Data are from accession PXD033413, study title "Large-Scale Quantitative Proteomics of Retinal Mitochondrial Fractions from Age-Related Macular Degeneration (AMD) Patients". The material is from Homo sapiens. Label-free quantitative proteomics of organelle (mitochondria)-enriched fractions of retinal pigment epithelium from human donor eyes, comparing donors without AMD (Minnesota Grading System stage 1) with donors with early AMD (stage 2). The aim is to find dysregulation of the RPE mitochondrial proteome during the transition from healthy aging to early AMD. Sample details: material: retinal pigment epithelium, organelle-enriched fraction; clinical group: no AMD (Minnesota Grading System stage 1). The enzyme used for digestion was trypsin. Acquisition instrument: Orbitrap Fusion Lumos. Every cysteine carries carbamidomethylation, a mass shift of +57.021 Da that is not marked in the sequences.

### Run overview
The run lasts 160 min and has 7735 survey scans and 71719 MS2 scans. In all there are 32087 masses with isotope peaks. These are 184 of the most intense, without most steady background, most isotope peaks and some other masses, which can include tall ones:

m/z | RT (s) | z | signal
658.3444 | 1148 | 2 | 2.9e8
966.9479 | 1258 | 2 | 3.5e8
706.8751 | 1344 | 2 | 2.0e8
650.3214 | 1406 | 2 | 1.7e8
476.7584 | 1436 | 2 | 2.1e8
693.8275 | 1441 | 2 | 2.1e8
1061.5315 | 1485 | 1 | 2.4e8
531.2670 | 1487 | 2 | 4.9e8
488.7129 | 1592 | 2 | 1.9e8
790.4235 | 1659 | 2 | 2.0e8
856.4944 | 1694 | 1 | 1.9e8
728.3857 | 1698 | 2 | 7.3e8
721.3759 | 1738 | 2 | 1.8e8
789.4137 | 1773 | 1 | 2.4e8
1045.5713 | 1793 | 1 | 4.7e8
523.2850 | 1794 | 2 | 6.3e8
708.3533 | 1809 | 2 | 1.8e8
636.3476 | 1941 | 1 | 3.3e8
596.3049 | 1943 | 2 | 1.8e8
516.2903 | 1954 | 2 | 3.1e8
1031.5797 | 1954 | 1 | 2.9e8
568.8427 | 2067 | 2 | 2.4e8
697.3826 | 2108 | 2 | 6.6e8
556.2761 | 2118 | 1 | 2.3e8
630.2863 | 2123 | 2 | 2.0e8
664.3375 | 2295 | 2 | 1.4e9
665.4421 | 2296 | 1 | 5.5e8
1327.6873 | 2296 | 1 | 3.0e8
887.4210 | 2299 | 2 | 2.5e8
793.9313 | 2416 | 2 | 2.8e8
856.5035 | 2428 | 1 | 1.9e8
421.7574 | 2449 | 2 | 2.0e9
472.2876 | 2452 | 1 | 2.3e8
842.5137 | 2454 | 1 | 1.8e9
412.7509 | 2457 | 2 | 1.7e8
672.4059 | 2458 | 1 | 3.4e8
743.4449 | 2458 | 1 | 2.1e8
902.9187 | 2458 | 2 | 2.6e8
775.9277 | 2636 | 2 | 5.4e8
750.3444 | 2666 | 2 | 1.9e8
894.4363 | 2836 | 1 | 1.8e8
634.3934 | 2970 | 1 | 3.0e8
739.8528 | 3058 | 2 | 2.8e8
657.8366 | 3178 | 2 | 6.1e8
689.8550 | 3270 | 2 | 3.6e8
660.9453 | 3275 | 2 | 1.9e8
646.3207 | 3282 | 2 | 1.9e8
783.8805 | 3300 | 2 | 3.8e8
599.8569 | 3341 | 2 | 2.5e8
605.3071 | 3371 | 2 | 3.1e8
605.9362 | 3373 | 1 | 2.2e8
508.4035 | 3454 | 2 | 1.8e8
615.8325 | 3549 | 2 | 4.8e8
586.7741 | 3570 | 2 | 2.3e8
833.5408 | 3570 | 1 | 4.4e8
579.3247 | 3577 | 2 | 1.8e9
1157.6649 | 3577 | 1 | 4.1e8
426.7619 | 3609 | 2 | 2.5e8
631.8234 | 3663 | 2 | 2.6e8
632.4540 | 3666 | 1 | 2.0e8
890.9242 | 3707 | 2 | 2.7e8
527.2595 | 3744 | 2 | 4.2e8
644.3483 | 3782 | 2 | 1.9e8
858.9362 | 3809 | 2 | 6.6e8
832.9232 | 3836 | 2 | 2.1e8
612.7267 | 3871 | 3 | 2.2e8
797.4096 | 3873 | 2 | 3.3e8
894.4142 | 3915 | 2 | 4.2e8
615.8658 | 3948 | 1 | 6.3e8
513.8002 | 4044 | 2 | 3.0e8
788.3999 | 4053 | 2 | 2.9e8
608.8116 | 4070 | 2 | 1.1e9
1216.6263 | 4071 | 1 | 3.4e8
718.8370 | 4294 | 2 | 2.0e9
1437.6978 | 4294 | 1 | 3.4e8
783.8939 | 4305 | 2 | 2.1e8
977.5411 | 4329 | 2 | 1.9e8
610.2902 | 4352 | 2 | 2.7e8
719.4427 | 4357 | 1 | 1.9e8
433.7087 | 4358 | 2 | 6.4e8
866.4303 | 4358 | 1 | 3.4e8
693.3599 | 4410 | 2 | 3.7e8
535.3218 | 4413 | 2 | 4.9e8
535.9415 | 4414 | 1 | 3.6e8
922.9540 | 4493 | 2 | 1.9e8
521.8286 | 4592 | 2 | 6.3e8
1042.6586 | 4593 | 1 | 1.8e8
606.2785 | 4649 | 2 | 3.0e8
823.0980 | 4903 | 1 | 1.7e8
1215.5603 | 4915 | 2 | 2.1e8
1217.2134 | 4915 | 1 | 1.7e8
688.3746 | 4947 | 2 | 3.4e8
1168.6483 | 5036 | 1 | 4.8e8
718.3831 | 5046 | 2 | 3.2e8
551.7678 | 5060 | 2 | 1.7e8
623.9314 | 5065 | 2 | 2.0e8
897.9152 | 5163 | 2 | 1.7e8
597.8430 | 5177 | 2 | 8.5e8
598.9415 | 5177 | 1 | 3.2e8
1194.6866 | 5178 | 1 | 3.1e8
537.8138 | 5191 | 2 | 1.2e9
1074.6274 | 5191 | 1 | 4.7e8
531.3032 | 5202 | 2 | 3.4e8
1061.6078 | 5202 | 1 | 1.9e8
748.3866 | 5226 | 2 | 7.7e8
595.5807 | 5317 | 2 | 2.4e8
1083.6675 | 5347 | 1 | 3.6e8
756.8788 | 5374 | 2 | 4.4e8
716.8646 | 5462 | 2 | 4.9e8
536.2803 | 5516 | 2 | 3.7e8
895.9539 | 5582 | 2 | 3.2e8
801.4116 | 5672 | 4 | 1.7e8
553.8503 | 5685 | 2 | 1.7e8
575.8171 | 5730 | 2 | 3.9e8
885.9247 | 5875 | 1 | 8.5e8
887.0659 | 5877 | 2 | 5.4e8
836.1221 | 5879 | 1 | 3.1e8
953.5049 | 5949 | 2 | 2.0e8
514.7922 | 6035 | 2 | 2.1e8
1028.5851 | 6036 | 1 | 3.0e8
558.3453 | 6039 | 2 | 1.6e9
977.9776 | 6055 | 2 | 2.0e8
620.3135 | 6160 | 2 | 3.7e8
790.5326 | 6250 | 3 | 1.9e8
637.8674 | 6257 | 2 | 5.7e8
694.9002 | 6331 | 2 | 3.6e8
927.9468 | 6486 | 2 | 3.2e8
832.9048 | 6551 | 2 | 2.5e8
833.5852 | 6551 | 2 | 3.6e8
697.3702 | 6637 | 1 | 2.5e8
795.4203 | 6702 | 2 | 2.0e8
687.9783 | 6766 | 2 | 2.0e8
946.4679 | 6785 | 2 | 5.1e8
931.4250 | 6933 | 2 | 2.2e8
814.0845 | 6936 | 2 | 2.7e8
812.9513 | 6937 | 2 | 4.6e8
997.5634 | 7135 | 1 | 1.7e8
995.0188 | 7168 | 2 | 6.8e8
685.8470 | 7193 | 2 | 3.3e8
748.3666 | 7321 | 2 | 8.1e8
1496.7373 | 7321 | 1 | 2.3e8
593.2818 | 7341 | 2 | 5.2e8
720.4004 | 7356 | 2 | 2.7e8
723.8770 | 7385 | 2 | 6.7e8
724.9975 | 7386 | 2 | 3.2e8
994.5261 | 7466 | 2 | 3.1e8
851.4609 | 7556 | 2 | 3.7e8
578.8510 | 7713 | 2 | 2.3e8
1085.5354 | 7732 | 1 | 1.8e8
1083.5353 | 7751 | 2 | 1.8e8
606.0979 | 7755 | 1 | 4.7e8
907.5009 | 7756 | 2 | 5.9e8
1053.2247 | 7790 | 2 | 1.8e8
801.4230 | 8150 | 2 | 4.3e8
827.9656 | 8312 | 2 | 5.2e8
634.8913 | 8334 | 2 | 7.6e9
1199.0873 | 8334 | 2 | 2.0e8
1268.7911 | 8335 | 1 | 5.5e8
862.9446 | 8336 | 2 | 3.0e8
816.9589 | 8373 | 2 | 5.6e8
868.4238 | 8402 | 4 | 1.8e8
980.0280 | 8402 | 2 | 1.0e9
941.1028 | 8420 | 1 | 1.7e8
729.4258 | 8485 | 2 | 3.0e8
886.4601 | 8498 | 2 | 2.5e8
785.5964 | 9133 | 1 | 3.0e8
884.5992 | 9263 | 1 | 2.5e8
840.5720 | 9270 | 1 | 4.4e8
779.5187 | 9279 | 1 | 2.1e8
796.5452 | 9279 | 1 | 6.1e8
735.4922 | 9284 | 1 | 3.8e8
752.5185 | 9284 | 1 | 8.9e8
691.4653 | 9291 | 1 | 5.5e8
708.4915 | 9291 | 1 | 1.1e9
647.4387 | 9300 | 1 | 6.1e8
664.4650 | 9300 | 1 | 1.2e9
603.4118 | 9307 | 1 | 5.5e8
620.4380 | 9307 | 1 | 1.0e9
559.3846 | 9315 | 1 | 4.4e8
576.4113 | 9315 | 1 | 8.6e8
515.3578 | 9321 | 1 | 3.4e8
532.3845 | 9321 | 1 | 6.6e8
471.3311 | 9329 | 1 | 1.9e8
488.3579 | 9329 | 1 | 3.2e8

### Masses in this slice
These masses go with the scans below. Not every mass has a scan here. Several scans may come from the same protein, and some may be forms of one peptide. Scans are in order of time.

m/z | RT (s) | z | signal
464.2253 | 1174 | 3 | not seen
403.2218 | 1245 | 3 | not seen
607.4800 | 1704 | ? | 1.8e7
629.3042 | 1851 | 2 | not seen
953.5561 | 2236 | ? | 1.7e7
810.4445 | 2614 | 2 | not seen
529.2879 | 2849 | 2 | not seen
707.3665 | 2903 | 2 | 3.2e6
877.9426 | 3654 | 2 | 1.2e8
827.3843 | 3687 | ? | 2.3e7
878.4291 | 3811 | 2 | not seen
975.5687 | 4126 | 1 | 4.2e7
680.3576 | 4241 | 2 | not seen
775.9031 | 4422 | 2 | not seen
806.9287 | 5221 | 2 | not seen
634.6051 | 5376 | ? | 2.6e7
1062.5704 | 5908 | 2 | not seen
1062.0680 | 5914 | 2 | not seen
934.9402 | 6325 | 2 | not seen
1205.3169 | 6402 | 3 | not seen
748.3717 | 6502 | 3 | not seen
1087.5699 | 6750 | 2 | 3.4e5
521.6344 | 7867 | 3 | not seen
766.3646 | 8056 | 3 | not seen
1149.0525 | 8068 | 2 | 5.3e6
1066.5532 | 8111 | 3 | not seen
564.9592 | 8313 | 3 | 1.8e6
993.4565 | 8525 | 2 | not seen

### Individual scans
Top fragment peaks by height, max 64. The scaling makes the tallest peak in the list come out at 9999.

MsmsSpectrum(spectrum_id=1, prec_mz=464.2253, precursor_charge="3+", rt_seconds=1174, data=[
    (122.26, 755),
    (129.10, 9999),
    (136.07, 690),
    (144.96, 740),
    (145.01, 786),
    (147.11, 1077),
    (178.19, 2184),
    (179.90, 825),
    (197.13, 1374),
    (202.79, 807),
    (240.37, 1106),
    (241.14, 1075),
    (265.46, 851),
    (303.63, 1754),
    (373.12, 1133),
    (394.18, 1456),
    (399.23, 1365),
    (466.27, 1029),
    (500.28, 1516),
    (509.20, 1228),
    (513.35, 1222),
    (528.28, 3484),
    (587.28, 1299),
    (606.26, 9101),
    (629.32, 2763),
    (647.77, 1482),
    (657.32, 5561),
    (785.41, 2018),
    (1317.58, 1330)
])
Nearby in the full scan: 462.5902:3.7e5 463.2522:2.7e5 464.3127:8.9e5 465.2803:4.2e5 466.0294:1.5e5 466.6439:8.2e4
Shortlist:
* RIEEEKPDCSK [0.99]
From: Cysteine-rich motor neuron 1 protein (CRIM1, Q9NZV1)
Ion assignments: 129.10 y1-18; 147.11 y1; 303.63 y5^2; 373.12 PDC internal; 394.18 y3; 399.23 b3; 509.20 y4; 528.28 b4; 606.26 y5; 629.32 a5; 657.32 b5; 785.41 b6

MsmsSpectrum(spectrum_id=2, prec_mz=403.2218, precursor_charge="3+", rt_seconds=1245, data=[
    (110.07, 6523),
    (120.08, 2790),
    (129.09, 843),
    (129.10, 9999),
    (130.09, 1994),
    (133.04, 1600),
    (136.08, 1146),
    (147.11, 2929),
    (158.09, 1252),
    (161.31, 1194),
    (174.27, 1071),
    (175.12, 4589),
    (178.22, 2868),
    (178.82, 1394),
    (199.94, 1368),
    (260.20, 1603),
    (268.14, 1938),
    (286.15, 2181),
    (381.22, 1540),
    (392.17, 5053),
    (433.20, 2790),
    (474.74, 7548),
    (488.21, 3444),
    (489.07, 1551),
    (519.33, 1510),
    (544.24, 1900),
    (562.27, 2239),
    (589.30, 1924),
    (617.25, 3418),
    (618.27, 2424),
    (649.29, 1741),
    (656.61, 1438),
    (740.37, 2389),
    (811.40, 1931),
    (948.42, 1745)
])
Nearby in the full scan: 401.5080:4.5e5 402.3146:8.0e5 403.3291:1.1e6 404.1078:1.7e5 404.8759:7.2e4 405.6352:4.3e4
Shortlist: unidentified

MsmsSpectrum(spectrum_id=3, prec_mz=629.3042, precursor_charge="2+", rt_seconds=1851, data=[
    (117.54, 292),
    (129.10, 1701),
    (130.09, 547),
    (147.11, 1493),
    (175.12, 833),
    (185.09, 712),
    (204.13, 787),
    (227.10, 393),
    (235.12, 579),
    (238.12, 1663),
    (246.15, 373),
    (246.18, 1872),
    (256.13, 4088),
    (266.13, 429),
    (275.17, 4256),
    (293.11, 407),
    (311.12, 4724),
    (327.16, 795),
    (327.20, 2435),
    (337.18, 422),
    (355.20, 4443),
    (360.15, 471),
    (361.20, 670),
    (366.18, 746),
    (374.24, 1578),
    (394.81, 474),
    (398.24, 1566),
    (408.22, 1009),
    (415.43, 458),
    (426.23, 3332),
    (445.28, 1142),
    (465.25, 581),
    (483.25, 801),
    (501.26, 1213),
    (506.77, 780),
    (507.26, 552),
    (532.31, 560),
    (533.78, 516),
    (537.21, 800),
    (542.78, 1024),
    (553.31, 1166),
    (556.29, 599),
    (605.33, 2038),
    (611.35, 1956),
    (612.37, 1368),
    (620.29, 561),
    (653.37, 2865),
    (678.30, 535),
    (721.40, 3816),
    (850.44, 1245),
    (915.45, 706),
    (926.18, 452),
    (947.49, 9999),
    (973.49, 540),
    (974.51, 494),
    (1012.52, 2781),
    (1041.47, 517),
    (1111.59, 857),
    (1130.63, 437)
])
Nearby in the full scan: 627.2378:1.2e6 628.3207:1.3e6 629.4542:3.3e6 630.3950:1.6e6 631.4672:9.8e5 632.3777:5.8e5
Shortlist:
* [Acetyl]-MHPEPAPPPSR [0.99]
From: Calcium release-activated calcium channel protein 1 (ORAI1, Q96D31)
Ion assignments: 175.12 y1; 293.11 b2-18; 311.12 b2; 361.20 y7^2; 465.25 y9-18^2; 533.78 y10-18^2; 537.21 b4; 542.78 y10^2; 553.31 y5; 620.29 precursor-18^2; 721.40 y7; 850.44 y8; 947.49 y9
Looks chimeric with: KRPVGDPFDVK/2 at m/z 629.35, with 147.11 y1; 246.18 y2; 605.33 y5; 653.37 b6; 1012.52 b9; 1111.59 b10

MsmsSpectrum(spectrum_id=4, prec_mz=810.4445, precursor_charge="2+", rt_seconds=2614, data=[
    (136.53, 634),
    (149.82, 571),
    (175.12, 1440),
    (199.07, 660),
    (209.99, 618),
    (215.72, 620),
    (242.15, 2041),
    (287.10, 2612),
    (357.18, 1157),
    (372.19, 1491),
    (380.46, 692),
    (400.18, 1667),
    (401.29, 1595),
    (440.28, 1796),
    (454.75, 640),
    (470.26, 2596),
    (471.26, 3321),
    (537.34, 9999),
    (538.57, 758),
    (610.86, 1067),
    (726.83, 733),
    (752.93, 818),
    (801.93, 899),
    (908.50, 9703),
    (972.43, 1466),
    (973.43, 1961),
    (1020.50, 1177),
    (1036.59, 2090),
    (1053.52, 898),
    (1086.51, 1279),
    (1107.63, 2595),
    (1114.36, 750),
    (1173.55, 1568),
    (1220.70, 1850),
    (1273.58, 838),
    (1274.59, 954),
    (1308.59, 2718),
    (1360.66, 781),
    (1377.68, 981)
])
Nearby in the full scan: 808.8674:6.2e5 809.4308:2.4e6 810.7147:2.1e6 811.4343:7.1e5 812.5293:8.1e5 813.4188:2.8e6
Shortlist:
* DNGLLAKPTHGDIIR [0.99]
From: Ornithine aminotransferase, mitochondrial (OAT, P04181)
Ion assignments: 175.12 y1; 287.10 b3; 372.19 a4; 400.18 b4; 401.29 y3; 454.75 y8^2; 610.86 y11^2; 752.93 y14^2; 801.93 precursor-17^2; 908.50 y8; 1036.59 y9; 1107.63 y10; 1220.70 y11

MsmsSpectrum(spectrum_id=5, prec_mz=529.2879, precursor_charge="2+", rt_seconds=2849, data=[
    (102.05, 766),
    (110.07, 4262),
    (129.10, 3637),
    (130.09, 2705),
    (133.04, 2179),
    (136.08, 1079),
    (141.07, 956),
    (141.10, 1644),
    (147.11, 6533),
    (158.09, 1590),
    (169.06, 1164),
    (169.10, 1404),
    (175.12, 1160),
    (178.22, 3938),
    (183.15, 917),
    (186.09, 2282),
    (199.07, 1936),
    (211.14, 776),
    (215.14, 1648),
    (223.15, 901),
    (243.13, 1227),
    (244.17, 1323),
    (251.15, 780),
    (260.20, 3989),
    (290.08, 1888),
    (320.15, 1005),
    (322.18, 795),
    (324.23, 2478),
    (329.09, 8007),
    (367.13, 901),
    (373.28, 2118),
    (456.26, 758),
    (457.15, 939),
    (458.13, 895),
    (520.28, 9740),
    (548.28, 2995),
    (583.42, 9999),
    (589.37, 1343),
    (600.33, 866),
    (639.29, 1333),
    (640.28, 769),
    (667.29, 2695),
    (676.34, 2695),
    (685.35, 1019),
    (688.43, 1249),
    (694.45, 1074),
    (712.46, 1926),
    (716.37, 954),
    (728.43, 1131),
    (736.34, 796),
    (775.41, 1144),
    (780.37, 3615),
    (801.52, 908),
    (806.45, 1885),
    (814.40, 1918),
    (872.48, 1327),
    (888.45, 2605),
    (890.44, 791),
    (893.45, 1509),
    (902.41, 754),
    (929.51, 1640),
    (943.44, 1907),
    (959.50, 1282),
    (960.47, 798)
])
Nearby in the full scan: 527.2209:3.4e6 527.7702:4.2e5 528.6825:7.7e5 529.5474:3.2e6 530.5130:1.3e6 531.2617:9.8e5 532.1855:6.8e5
Shortlist:
* QGCEPILIK [0.99]
From: Secreted frizzled-related protein 3 (FRZB, Q92765)
Ion assignments: 102.05 E immonium; 129.10 y1-18; 130.09 y1-17; 133.04 C(cam) immonium; 147.11 y1; 158.09 a2; 169.06 b2-17; 183.15 PI-28 internal; 186.09 b2; 211.14 PI internal; 260.20 y2; 290.08 CE internal; 324.23 PIL internal; 329.09 b3-17; 373.28 y3; 457.15 b4-18; 458.13 b4-17; 520.28 precursor-18^2; 583.42 y5; 667.29 b6-18; 694.45 y6-18; 712.46 y6; 780.37 b7-18; 872.48 y7; 893.45 b8-18; 929.51 y8

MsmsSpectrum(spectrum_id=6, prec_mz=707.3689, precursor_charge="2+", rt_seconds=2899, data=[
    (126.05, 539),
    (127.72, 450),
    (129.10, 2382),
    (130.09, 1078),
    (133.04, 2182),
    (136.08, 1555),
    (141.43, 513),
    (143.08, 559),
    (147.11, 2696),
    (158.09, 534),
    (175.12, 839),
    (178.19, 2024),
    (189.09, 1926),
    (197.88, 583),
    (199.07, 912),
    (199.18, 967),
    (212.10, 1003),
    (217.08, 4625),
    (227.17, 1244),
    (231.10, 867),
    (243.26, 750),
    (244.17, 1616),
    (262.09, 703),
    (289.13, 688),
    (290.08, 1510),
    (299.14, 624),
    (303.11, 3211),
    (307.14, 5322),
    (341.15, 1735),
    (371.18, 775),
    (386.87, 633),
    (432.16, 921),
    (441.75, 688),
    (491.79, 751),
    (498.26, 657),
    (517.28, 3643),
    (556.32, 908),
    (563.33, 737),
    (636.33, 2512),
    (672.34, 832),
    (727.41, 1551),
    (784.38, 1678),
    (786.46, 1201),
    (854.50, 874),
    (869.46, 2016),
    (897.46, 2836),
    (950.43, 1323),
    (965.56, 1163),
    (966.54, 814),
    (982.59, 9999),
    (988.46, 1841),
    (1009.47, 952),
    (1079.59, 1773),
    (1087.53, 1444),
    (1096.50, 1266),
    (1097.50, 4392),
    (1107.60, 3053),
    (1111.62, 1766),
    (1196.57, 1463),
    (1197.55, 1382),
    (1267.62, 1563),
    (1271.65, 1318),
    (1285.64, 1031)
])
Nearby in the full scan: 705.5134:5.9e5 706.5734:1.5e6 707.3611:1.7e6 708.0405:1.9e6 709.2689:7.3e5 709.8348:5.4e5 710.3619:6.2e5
Shortlist:
* AACEPVRIPLCK [0.99]
From: Secreted frizzled-related protein 3 (FRZB, Q92765)
Ion assignments: 129.10 y1-18; 130.09 y1-17; 133.04 C(cam) immonium; 143.08 b2; 147.11 y1; 262.09 CE-28 internal; 289.13 y2-18; 290.08 CE internal; 303.11 b3; 307.14 y2; 432.16 b4; 491.79 y8^2; 517.28 y4; 556.32 y9^2; 636.33 y10^2; 784.38 b7; 786.46 y6; 869.46 a8; 897.46 b8; 965.56 y8-17; 982.59 y8; 1079.59 a10; 1107.60 b10; 1111.62 y9; 1267.62 b11; 1271.65 y10

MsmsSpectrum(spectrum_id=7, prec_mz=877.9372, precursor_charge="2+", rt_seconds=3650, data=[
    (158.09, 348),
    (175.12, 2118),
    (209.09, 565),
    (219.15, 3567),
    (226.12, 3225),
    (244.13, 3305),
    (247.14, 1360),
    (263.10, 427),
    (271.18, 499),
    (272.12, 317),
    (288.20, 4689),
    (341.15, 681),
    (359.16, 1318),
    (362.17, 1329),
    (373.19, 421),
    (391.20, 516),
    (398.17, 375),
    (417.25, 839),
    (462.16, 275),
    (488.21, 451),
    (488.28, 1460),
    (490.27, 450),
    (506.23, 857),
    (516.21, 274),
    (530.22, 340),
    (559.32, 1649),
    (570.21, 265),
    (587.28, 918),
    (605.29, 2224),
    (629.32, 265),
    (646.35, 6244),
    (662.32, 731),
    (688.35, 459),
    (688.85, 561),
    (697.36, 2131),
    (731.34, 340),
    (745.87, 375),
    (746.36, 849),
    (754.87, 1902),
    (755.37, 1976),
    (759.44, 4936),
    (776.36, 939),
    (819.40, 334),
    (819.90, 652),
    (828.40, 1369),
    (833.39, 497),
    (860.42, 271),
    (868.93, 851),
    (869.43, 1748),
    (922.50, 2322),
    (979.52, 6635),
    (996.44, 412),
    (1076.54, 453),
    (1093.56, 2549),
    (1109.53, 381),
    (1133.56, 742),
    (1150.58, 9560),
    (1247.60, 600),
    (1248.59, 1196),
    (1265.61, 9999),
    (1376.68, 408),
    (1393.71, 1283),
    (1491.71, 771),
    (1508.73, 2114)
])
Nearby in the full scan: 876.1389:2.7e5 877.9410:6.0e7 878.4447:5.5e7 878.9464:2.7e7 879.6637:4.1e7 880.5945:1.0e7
Shortlist:
* VFDKDGNGYISAAELR [0.99]
From: Calmodulin-1 (CALM1, P0DP23)
Ion assignments: 158.09 y1-17; 175.12 y1; 219.15 a2; 244.13 DK internal; 247.14 b2; 263.10 FD internal; 271.18 y2-17; 272.12 AAE internal; 288.20 y2; 359.16 DKD internal; 362.17 b3; 391.20 FDK internal; 417.25 y3; 488.28 y4; 490.27 b4; 506.23 FDKD internal; 559.32 y5; 587.28 b5-18; 605.29 b5; 629.32 y6-17; 646.35 y6; 662.32 b6; 688.35 y13-18^2; 688.85 y13-17^2; 697.36 y13^2; 745.87 y14-18^2; 746.36 y14-17^2; 754.87 y14^2; 755.37 y14^2+i; 759.44 y7; 776.36 b7; 819.40 y15-18^2; 819.90 y15-17^2; 828.40 y15^2; 833.39 b8; 868.93 precursor-18^2; 869.43 precursor-17^2; 922.50 y8; 979.52 y9; 996.44 b9; 1076.54 y10-17; 1093.56 y10; 1109.53 b10; 1133.56 y11-17; 1150.58 y11; 1247.60 y12-18; 1248.59 y12-17; 1265.61 y12; 1376.68 y13-17; 1393.71 y13; 1491.71 y14-17; 1508.73 y14

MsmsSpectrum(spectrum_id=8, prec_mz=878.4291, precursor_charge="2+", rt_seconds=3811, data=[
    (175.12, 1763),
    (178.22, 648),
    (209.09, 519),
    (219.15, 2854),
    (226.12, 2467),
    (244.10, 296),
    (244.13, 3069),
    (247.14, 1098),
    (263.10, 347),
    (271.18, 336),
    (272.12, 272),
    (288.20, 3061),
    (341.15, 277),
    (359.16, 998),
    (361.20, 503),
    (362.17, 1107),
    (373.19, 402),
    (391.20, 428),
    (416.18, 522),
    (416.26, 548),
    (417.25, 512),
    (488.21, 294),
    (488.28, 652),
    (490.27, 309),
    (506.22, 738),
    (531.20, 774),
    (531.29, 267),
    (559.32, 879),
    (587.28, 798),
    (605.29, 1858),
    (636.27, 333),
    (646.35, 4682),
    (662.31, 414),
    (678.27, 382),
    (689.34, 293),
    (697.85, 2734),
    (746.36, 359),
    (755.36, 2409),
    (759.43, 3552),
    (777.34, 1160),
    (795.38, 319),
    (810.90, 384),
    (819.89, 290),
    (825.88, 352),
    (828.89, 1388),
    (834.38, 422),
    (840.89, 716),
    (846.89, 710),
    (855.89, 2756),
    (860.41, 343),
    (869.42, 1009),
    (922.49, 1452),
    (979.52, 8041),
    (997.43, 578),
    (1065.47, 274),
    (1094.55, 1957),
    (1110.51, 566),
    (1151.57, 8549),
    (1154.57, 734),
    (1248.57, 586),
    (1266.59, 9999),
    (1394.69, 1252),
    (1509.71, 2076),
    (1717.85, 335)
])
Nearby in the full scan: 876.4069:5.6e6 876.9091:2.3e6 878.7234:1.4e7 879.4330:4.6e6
Relative to scan 7, this peptide measures about 0.98 Da heavier. The peaks in common include that scan's y1, y2, y4, y5, y6, y7, y8 and y9. Shifted by that mass: that scan's b7 to 777.34, b9 to 997.43, b10 to 1110.51, y10 to 1094.55, y11 to 1151.57.
Shortlist:
* VFDKDGN[Deamidated]GYISAAELR [0.99]
From: Calmodulin-1 (CALM1, P0DP23)
Ion assignments: 175.12 y1; 219.15 a2; 244.13 DK internal; 247.14 b2; 263.10 FD internal; 271.18 y2-17; 272.12 AAE internal; 288.20 y2; 359.16 DKD internal; 362.17 b3; 391.20 FDK internal; 416.18 DKDG internal; 488.28 y4; 490.27 b4; 506.22 FDKD internal; 559.32 y5; 587.28 b5-18; 605.29 b5; 646.35 y6; 662.31 b6; 689.34 y13-17^2; 697.85 y13^2; 746.36 y14-18^2; 755.36 y14^2; 759.43 y7; 777.34 b7; 819.89 y15-18^2; 828.89 y15^2; 869.42 precursor-18^2; 922.49 y8; 979.52 y9; 997.43 b9; 1094.55 y10; 1110.51 b10; 1151.57 y11; 1248.57 y12-18; 1266.59 y12; 1394.69 y13; 1509.71 y14

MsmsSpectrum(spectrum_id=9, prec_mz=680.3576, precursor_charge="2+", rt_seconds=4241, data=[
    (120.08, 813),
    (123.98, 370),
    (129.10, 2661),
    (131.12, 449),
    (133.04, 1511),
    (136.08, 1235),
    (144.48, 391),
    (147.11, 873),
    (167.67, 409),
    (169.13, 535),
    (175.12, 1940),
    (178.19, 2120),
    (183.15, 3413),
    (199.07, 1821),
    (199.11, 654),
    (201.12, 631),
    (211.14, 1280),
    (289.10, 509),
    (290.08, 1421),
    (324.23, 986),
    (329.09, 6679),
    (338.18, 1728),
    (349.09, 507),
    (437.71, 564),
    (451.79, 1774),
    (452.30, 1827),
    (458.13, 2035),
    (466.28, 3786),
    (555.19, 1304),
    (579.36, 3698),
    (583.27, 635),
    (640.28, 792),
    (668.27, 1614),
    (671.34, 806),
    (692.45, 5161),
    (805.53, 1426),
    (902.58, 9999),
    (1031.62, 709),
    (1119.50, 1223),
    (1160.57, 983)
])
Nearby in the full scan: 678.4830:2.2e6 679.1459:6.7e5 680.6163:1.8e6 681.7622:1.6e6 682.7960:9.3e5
Shortlist:
* [Gln->pyro-Glu]-QGCEPILIKYR [0.99]
From: Secreted frizzled-related protein 3 (FRZB, Q92765)
Ion assignments: 133.04 C(cam) immonium; 136.08 Y immonium; 175.12 y1; 183.15 PI-28 internal; 211.14 PI internal; 290.08 CE internal; 324.23 PIL internal; 329.09 b3; 338.18 y2; 451.79 y7^2; 452.30 y7^2+i; 458.13 b4; 466.28 y3; 555.19 b5; 579.36 y4; 640.28 a6; 668.27 b6; 671.34 precursor-18^2; 692.45 y5; 805.53 y6; 902.58 y7; 1031.62 y8

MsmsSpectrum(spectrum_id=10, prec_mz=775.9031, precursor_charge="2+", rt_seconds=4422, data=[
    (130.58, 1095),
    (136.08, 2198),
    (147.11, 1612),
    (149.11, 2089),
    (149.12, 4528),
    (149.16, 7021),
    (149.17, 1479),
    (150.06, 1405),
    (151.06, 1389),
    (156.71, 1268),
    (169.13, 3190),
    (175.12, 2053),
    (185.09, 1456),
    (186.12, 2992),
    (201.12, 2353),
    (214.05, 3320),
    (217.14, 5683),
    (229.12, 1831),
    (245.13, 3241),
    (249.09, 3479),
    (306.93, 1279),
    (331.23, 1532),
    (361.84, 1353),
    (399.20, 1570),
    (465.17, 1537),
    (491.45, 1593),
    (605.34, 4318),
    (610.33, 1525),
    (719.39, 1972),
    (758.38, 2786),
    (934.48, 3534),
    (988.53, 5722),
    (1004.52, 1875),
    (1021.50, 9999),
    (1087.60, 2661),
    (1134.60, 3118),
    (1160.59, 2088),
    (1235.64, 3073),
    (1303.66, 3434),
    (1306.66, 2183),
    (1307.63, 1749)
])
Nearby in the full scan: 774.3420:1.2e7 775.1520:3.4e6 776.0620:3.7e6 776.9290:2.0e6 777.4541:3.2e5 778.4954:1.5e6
Shortlist:
* LMATLSNTNPSFVR [0.99]
From: Myosin-14 (MYH14, Q7Z406)
Ion assignments: 175.12 y1; 217.14 a2; 245.13 b2; 399.20 b4-18; 605.34 y5; 719.39 y6; 934.48 y8; 1021.50 y9; 1134.60 y10; 1235.64 y11; 1306.66 y12

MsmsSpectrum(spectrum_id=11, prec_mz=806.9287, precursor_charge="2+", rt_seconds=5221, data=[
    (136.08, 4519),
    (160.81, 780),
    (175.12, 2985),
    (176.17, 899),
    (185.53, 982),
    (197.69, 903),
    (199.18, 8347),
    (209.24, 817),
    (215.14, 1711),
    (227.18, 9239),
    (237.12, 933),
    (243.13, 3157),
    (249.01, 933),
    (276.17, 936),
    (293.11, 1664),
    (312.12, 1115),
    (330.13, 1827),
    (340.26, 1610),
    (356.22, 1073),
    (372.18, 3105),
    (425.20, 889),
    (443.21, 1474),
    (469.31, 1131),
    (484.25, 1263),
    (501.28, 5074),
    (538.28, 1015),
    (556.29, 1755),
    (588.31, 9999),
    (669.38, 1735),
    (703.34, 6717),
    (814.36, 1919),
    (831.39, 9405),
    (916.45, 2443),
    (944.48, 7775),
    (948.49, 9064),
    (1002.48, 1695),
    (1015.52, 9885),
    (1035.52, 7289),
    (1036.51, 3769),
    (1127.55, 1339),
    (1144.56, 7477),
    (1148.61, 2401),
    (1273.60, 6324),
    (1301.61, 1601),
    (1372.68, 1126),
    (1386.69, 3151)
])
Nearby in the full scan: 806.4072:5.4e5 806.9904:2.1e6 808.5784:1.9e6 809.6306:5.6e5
Shortlist:
* LLLEEALQDSPQTR [0.99]
From: DCC-interacting protein 13-beta (APPL2, Q8NEU8)
Ion assignments: 175.12 y1; 199.18 a2; 215.14 LE-28 internal; 227.18 b2; 243.13 LE internal; 276.17 y2; 312.12 EEA-18 internal; 330.13 EEA internal; 340.26 b3; 372.18 LEE internal; 443.21 LEEA internal; 469.31 b4; 484.25 y4-17; 501.28 y4; 588.31 y5; 669.38 b6; 703.34 y6; 814.36 y7-17; 831.39 y7; 944.48 y8; 1015.52 y9; 1144.56 y10; 1273.60 y11; 1386.69 y12

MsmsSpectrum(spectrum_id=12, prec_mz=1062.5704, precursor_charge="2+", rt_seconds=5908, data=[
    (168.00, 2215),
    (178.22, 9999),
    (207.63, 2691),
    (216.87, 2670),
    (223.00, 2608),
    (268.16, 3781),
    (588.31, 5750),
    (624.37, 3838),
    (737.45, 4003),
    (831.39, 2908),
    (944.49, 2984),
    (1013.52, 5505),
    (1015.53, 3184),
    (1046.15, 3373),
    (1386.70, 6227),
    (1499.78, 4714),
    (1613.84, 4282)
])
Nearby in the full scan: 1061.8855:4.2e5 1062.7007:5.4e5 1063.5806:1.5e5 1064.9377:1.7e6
Shortlist:
* PAVDKLLLEEALQDSPQTR selected as M+1 [0.90]
From: DCC-interacting protein 13-beta (APPL2, Q8NEU8)
Ion assignments: 268.16 b3; 588.31 y5; 624.37 b6; 737.45 b7; 831.39 y7; 944.49 y8; 1015.53 y9; 1386.70 y12; 1499.78 y13

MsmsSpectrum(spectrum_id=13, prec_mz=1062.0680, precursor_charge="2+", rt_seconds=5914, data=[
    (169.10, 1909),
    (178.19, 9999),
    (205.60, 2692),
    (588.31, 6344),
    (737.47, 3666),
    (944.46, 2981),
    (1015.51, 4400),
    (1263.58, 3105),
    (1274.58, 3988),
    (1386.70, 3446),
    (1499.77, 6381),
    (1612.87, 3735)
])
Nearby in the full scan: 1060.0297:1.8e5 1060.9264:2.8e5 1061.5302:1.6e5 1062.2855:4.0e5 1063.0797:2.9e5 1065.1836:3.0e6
Relative to scan 11, the neutral mass is about 510.28 Da heavier. Recurring here: scan 11's y5, y9 and y12. Moved by the same mass: that scan's b2 to 737.47 (b7 here).
Shortlist:
* PAVDKLLLEEALQDSPQTR [0.90]
From: DCC-interacting protein 13-beta (APPL2, Q8NEU8)
Ion assignments: 169.10 b2; 588.31 y5; 737.47 b7; 1015.51 y9; 1386.70 y12; 1499.77 y13; 1612.87 y14

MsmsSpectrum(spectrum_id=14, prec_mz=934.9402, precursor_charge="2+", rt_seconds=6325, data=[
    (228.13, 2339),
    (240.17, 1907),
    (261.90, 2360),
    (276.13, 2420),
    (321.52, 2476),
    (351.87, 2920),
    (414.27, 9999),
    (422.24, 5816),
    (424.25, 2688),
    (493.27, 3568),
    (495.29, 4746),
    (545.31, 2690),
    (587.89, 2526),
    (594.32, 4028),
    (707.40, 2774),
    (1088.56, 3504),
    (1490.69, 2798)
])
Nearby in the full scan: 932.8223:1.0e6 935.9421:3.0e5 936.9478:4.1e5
Shortlist:
* SYQCELTVDDIMPAVK [0.60]
From: Potassium voltage-gated channel subfamily KQT member 4 (KCNQ4, P56696), if the peptide is right
Ion assignments: 414.27 y4; 545.31 y5; 1088.56 y10

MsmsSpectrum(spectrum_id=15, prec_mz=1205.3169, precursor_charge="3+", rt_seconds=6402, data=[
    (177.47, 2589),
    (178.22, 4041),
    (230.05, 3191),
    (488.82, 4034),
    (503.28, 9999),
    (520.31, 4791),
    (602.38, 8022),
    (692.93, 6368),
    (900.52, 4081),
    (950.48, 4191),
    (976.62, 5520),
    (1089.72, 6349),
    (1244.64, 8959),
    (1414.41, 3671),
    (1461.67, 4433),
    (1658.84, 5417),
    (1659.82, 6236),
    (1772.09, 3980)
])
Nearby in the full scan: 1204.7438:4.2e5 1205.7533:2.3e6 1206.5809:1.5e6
Shortlist:
* RKPVLPALTINPTIAEGPSPTSEGASEANLVDLQK [0.60]
From: Dual specificity mitogen-activated protein kinase kinase 2 (MAP2K2, P36507), if the peptide is right
Ion assignments: 488.82 b9^2; 503.28 y4; 602.38 b11^2; 692.93 b13-17^2; 900.52 y8; 950.48 y19^2; 976.62 b9; 1089.72 b10; 1244.64 y12; 1658.84 y16

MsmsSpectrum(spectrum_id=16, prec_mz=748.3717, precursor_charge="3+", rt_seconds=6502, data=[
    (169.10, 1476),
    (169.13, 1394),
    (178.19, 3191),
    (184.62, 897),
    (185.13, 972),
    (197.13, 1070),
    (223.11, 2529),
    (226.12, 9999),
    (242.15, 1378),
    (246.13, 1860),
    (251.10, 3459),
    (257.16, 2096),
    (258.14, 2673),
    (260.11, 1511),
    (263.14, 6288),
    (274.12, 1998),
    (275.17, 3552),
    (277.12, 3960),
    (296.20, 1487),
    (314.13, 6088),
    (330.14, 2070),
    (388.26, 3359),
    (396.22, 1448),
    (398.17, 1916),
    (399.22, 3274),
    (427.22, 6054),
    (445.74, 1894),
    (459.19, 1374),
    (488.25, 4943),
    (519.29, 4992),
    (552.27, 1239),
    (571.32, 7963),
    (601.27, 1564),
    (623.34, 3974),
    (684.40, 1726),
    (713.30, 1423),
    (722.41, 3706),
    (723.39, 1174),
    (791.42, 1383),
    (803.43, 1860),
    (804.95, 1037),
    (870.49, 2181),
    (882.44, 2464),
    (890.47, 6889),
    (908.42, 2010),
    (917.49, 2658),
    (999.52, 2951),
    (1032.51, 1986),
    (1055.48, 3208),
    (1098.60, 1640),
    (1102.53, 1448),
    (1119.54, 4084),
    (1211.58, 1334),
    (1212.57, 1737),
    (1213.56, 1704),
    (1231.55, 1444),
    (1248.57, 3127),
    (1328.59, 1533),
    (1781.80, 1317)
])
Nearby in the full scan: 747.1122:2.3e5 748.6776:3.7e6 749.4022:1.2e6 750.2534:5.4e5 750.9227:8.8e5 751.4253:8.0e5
Shortlist:
* PTDIPVVCLESDNGNIMIQK [0.99]
From: Ragulator complex protein LAMTOR5 (LAMTOR5, O43504)
Ion assignments: 257.16 y2-18; 258.14 y2-17; 275.17 y2; 296.20 PVV internal; 314.13 b3; 388.26 y3; 399.22 a4; 427.22 b4; 519.29 y4; 623.34 b6; 722.41 b7; 803.43 y7; 882.44 b8; 917.49 y8; 1032.51 y9; 1102.53 y10-17; 1119.54 y10; 1211.58 b11; 1231.55 y11-17; 1248.57 y11

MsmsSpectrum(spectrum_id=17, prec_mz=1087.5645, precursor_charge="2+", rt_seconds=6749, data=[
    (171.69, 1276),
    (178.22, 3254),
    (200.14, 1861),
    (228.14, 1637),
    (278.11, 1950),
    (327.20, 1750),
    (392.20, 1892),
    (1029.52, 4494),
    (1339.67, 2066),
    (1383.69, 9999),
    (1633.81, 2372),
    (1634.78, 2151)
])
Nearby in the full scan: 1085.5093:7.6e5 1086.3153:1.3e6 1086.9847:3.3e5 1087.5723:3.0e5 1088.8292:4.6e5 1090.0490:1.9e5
Shortlist:
* NLVTISYPSGIPD[Dehydrated]GQLQAYR [0.35]
From: Ufm1-specific protease 2 (UFSP2, Q9NUQ7), if the peptide is right
Ion assignments: 200.14 a2; 228.14 b2; 327.20 b3; 1029.52 y9; 1339.67 b13; 1383.69 y13; 1633.81 y15

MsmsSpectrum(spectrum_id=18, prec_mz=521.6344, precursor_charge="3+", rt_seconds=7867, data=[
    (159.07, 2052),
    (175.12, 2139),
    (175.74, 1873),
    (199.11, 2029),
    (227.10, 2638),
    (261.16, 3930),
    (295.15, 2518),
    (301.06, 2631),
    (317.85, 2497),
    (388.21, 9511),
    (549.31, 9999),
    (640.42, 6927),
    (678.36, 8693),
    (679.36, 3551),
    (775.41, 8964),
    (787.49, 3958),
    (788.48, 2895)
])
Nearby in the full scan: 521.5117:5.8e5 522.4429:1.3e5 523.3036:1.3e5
Shortlist: no reliable match
Part of the spectrum fits: KWIVLFPEGGFLR/3 at m/z 521.30, with 175.12 y1; 549.31 y5; 640.42 b5; 678.36 y6; 775.41 y7; 787.49 b6

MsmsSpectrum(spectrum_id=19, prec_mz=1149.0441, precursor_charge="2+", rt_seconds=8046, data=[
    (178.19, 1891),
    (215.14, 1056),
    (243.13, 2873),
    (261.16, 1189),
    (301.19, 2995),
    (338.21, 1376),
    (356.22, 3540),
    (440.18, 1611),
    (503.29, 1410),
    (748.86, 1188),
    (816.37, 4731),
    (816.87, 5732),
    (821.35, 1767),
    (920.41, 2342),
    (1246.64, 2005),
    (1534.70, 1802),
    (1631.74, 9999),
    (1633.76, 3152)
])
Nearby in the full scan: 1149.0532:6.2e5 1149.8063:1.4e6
Shortlist:
* ELLFYPPSMEAVVSGESCPGK [0.90]
From: BOS complex subunit NOMO2 (NOMO2, Q5JPE7) (or a close relative)
Ion assignments: 215.14 a2; 243.13 b2; 301.19 y3; 338.21 b3-18; 356.22 b3; 503.29 b4; 816.37 y16^2; 816.87 y16^2+i; 821.35 y8; 920.41 y9; 1534.70 y15; 1631.74 y16

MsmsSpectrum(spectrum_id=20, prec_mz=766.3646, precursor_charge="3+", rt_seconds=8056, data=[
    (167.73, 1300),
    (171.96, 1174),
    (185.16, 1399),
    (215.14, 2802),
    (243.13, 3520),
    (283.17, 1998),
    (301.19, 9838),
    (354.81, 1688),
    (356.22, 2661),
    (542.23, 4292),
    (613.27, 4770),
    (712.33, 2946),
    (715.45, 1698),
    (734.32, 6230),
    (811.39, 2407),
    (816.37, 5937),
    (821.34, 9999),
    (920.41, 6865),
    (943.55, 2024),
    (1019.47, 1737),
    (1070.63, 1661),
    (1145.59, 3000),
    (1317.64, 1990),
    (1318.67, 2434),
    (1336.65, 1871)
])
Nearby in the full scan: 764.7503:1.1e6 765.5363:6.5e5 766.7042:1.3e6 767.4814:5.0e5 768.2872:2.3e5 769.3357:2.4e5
The same neutral mass as scan 19, in a different charge state and at about the same time. The peaks in common include scan 19's b2, b3, y3, y8, y9 and y16^2.
Shortlist:
* ELLFYPPSMEAVVSGESCPGK [0.90]
From: BOS complex subunit NOMO2 (NOMO2, Q5JPE7) (or a close relative)
Ion assignments: 215.14 a2; 243.13 b2; 283.17 y3-18; 301.19 y3; 356.22 b3; 542.23 PPSME internal; 613.27 PPSMEA internal; 734.32 y7; 816.37 y16^2; 821.34 y8; 920.41 y9

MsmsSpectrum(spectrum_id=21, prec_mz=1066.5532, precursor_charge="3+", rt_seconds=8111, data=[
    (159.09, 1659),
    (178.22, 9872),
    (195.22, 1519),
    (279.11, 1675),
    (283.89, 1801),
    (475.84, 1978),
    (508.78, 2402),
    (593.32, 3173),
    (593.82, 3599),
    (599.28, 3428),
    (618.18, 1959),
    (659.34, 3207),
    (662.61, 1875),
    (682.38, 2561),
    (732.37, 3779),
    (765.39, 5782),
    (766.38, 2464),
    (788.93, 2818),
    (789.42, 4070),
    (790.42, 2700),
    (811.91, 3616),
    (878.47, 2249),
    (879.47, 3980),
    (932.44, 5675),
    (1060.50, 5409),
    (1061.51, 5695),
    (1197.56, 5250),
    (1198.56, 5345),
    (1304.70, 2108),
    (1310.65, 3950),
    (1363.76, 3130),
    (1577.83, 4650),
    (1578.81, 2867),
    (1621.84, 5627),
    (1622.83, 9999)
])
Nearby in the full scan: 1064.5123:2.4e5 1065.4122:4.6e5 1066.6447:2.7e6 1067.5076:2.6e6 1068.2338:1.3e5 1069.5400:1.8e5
Shortlist:
* GRPEPLDLHLGMFLPTLLHQATAEQQER [0.90]
From: Isoform 2 of Peroxisomal acyl-coenzyme A oxidase 1 (ACOX1, Q15067-2) (or a close relative)
Ion assignments: 593.32 b11^2; 593.82 b11^2+i; 599.28 y10^2; 732.37 b13^2; 765.39 b7; 788.93 b14^2; 789.42 b14^2+i; 878.47 b8; 879.47 b16-17^2; 932.44 y8; 1060.50 y9; 1061.51 y9+i; 1197.56 y10; 1198.56 y10+i; 1310.65 y11; 1621.84 y14; 1622.83 y14+i

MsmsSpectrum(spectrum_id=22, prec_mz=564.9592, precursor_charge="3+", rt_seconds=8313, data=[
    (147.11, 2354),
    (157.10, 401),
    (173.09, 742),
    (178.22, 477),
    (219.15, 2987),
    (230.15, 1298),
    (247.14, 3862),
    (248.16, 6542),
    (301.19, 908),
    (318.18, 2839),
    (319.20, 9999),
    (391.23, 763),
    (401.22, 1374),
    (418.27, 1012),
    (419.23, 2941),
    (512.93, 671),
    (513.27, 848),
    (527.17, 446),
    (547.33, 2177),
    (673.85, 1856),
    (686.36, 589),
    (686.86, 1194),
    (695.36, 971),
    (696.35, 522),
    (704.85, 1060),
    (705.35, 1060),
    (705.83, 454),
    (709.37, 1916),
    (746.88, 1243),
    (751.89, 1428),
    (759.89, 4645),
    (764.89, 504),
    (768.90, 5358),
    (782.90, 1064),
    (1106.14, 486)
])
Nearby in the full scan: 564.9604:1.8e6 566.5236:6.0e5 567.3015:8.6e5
Shortlist:
* QALAENEVLFGTNGTK selected as M+1 [0.50]
From: Anoctamin-7 (ANO7, Q6IWH7), if the peptide is right
Ion assignments: 147.11 y1; 230.15 y2-18; 248.16 y2; 318.18 LFG internal; 401.22 y4-18; 419.23 y4; 513.27 b5; 746.88 y14^2

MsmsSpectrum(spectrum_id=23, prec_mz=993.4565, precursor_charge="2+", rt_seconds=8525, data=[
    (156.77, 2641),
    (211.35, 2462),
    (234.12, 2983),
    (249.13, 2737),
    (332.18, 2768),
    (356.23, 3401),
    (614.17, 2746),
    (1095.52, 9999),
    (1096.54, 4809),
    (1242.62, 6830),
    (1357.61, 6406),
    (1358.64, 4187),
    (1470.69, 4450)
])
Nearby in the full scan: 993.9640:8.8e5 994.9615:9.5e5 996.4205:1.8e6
Shortlist:
* ADGNGTIDFPEFLTMMAR [0.60]
From: Calmodulin-1 (CALM1, P0DP23), if the peptide is right
Ion assignments: 1095.52 y9; 1242.62 y10; 1357.61 y11; 1470.69 y12

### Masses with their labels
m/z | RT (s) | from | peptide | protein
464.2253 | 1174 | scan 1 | RIEEEKPDCSK | CRIM1
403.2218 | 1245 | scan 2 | unknown | -
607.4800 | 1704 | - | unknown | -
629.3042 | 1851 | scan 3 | [Acetyl]-MHPEPAPPPSR | ORAI1
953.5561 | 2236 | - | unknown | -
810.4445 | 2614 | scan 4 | DNGLLAKPTHGDIIR | OAT
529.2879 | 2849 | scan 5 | QGCEPILIK | FRZB
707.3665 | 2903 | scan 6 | AACEPVRIPLCK | FRZB
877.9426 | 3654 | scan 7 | VFDKDGNGYISAAELR | CALM1
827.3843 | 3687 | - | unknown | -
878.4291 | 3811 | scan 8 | VFDKDGN[Deamidated]GYISAAELR | CALM1
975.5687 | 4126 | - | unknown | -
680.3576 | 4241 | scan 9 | [Gln->pyro-Glu]-QGCEPILIKYR | FRZB
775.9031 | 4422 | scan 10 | LMATLSNTNPSFVR | MYH14
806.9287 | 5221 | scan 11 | LLLEEALQDSPQTR | APPL2
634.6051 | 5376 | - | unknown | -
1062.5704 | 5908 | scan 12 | PAVDKLLLEEALQDSPQTR selected as M+1 | APPL2
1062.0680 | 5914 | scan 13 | PAVDKLLLEEALQDSPQTR | APPL2
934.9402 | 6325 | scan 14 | SYQCELTVDDIMPAVK (uncertain) | KCNQ4, if the peptide is right
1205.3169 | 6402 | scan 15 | RKPVLPALTINPTIAEGPSPTSEGASEANLVDLQK (uncertain) | MAP2K2, if the peptide is right
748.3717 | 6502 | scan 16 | PTDIPVVCLESDNGNIMIQK | LAMTOR5
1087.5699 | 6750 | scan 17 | NLVTISYPSGIPD[Dehydrated]GQLQAYR (only a guess) | UFSP2, if the peptide is right
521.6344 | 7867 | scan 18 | unknown | -
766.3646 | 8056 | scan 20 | ELLFYPPSMEAVVSGESCPGK | NOMO2 (or a close relative)
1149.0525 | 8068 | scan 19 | ELLFYPPSMEAVVSGESCPGK | NOMO2 (or a close relative)
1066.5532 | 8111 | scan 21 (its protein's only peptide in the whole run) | GRPEPLDLHLGMFLPTLLHQATAEQQER | ACOX1 (or a close relative) (rests on one peptide)
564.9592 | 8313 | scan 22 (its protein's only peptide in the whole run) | QALAENEVLFGTNGTK selected as M+1 (uncertain) | ANO7, if the peptide is right (rests on one peptide)
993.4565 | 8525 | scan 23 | ADGNGTIDFPEFLTMMAR (uncertain) | CALM1, if the peptide is right

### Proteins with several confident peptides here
- Scans 5, 6 and 9: 3 peptides of Secreted frizzled-related protein 3 (FRZB, Q92765). These scans cover residues 33-44 and 117-127 of its 325 residues.
- Scans 11, 12 and 13: 2 peptides of DCC-interacting protein 13-beta (APPL2, Q8NEU8). These scans cover residues 2-20 of its 664 residues.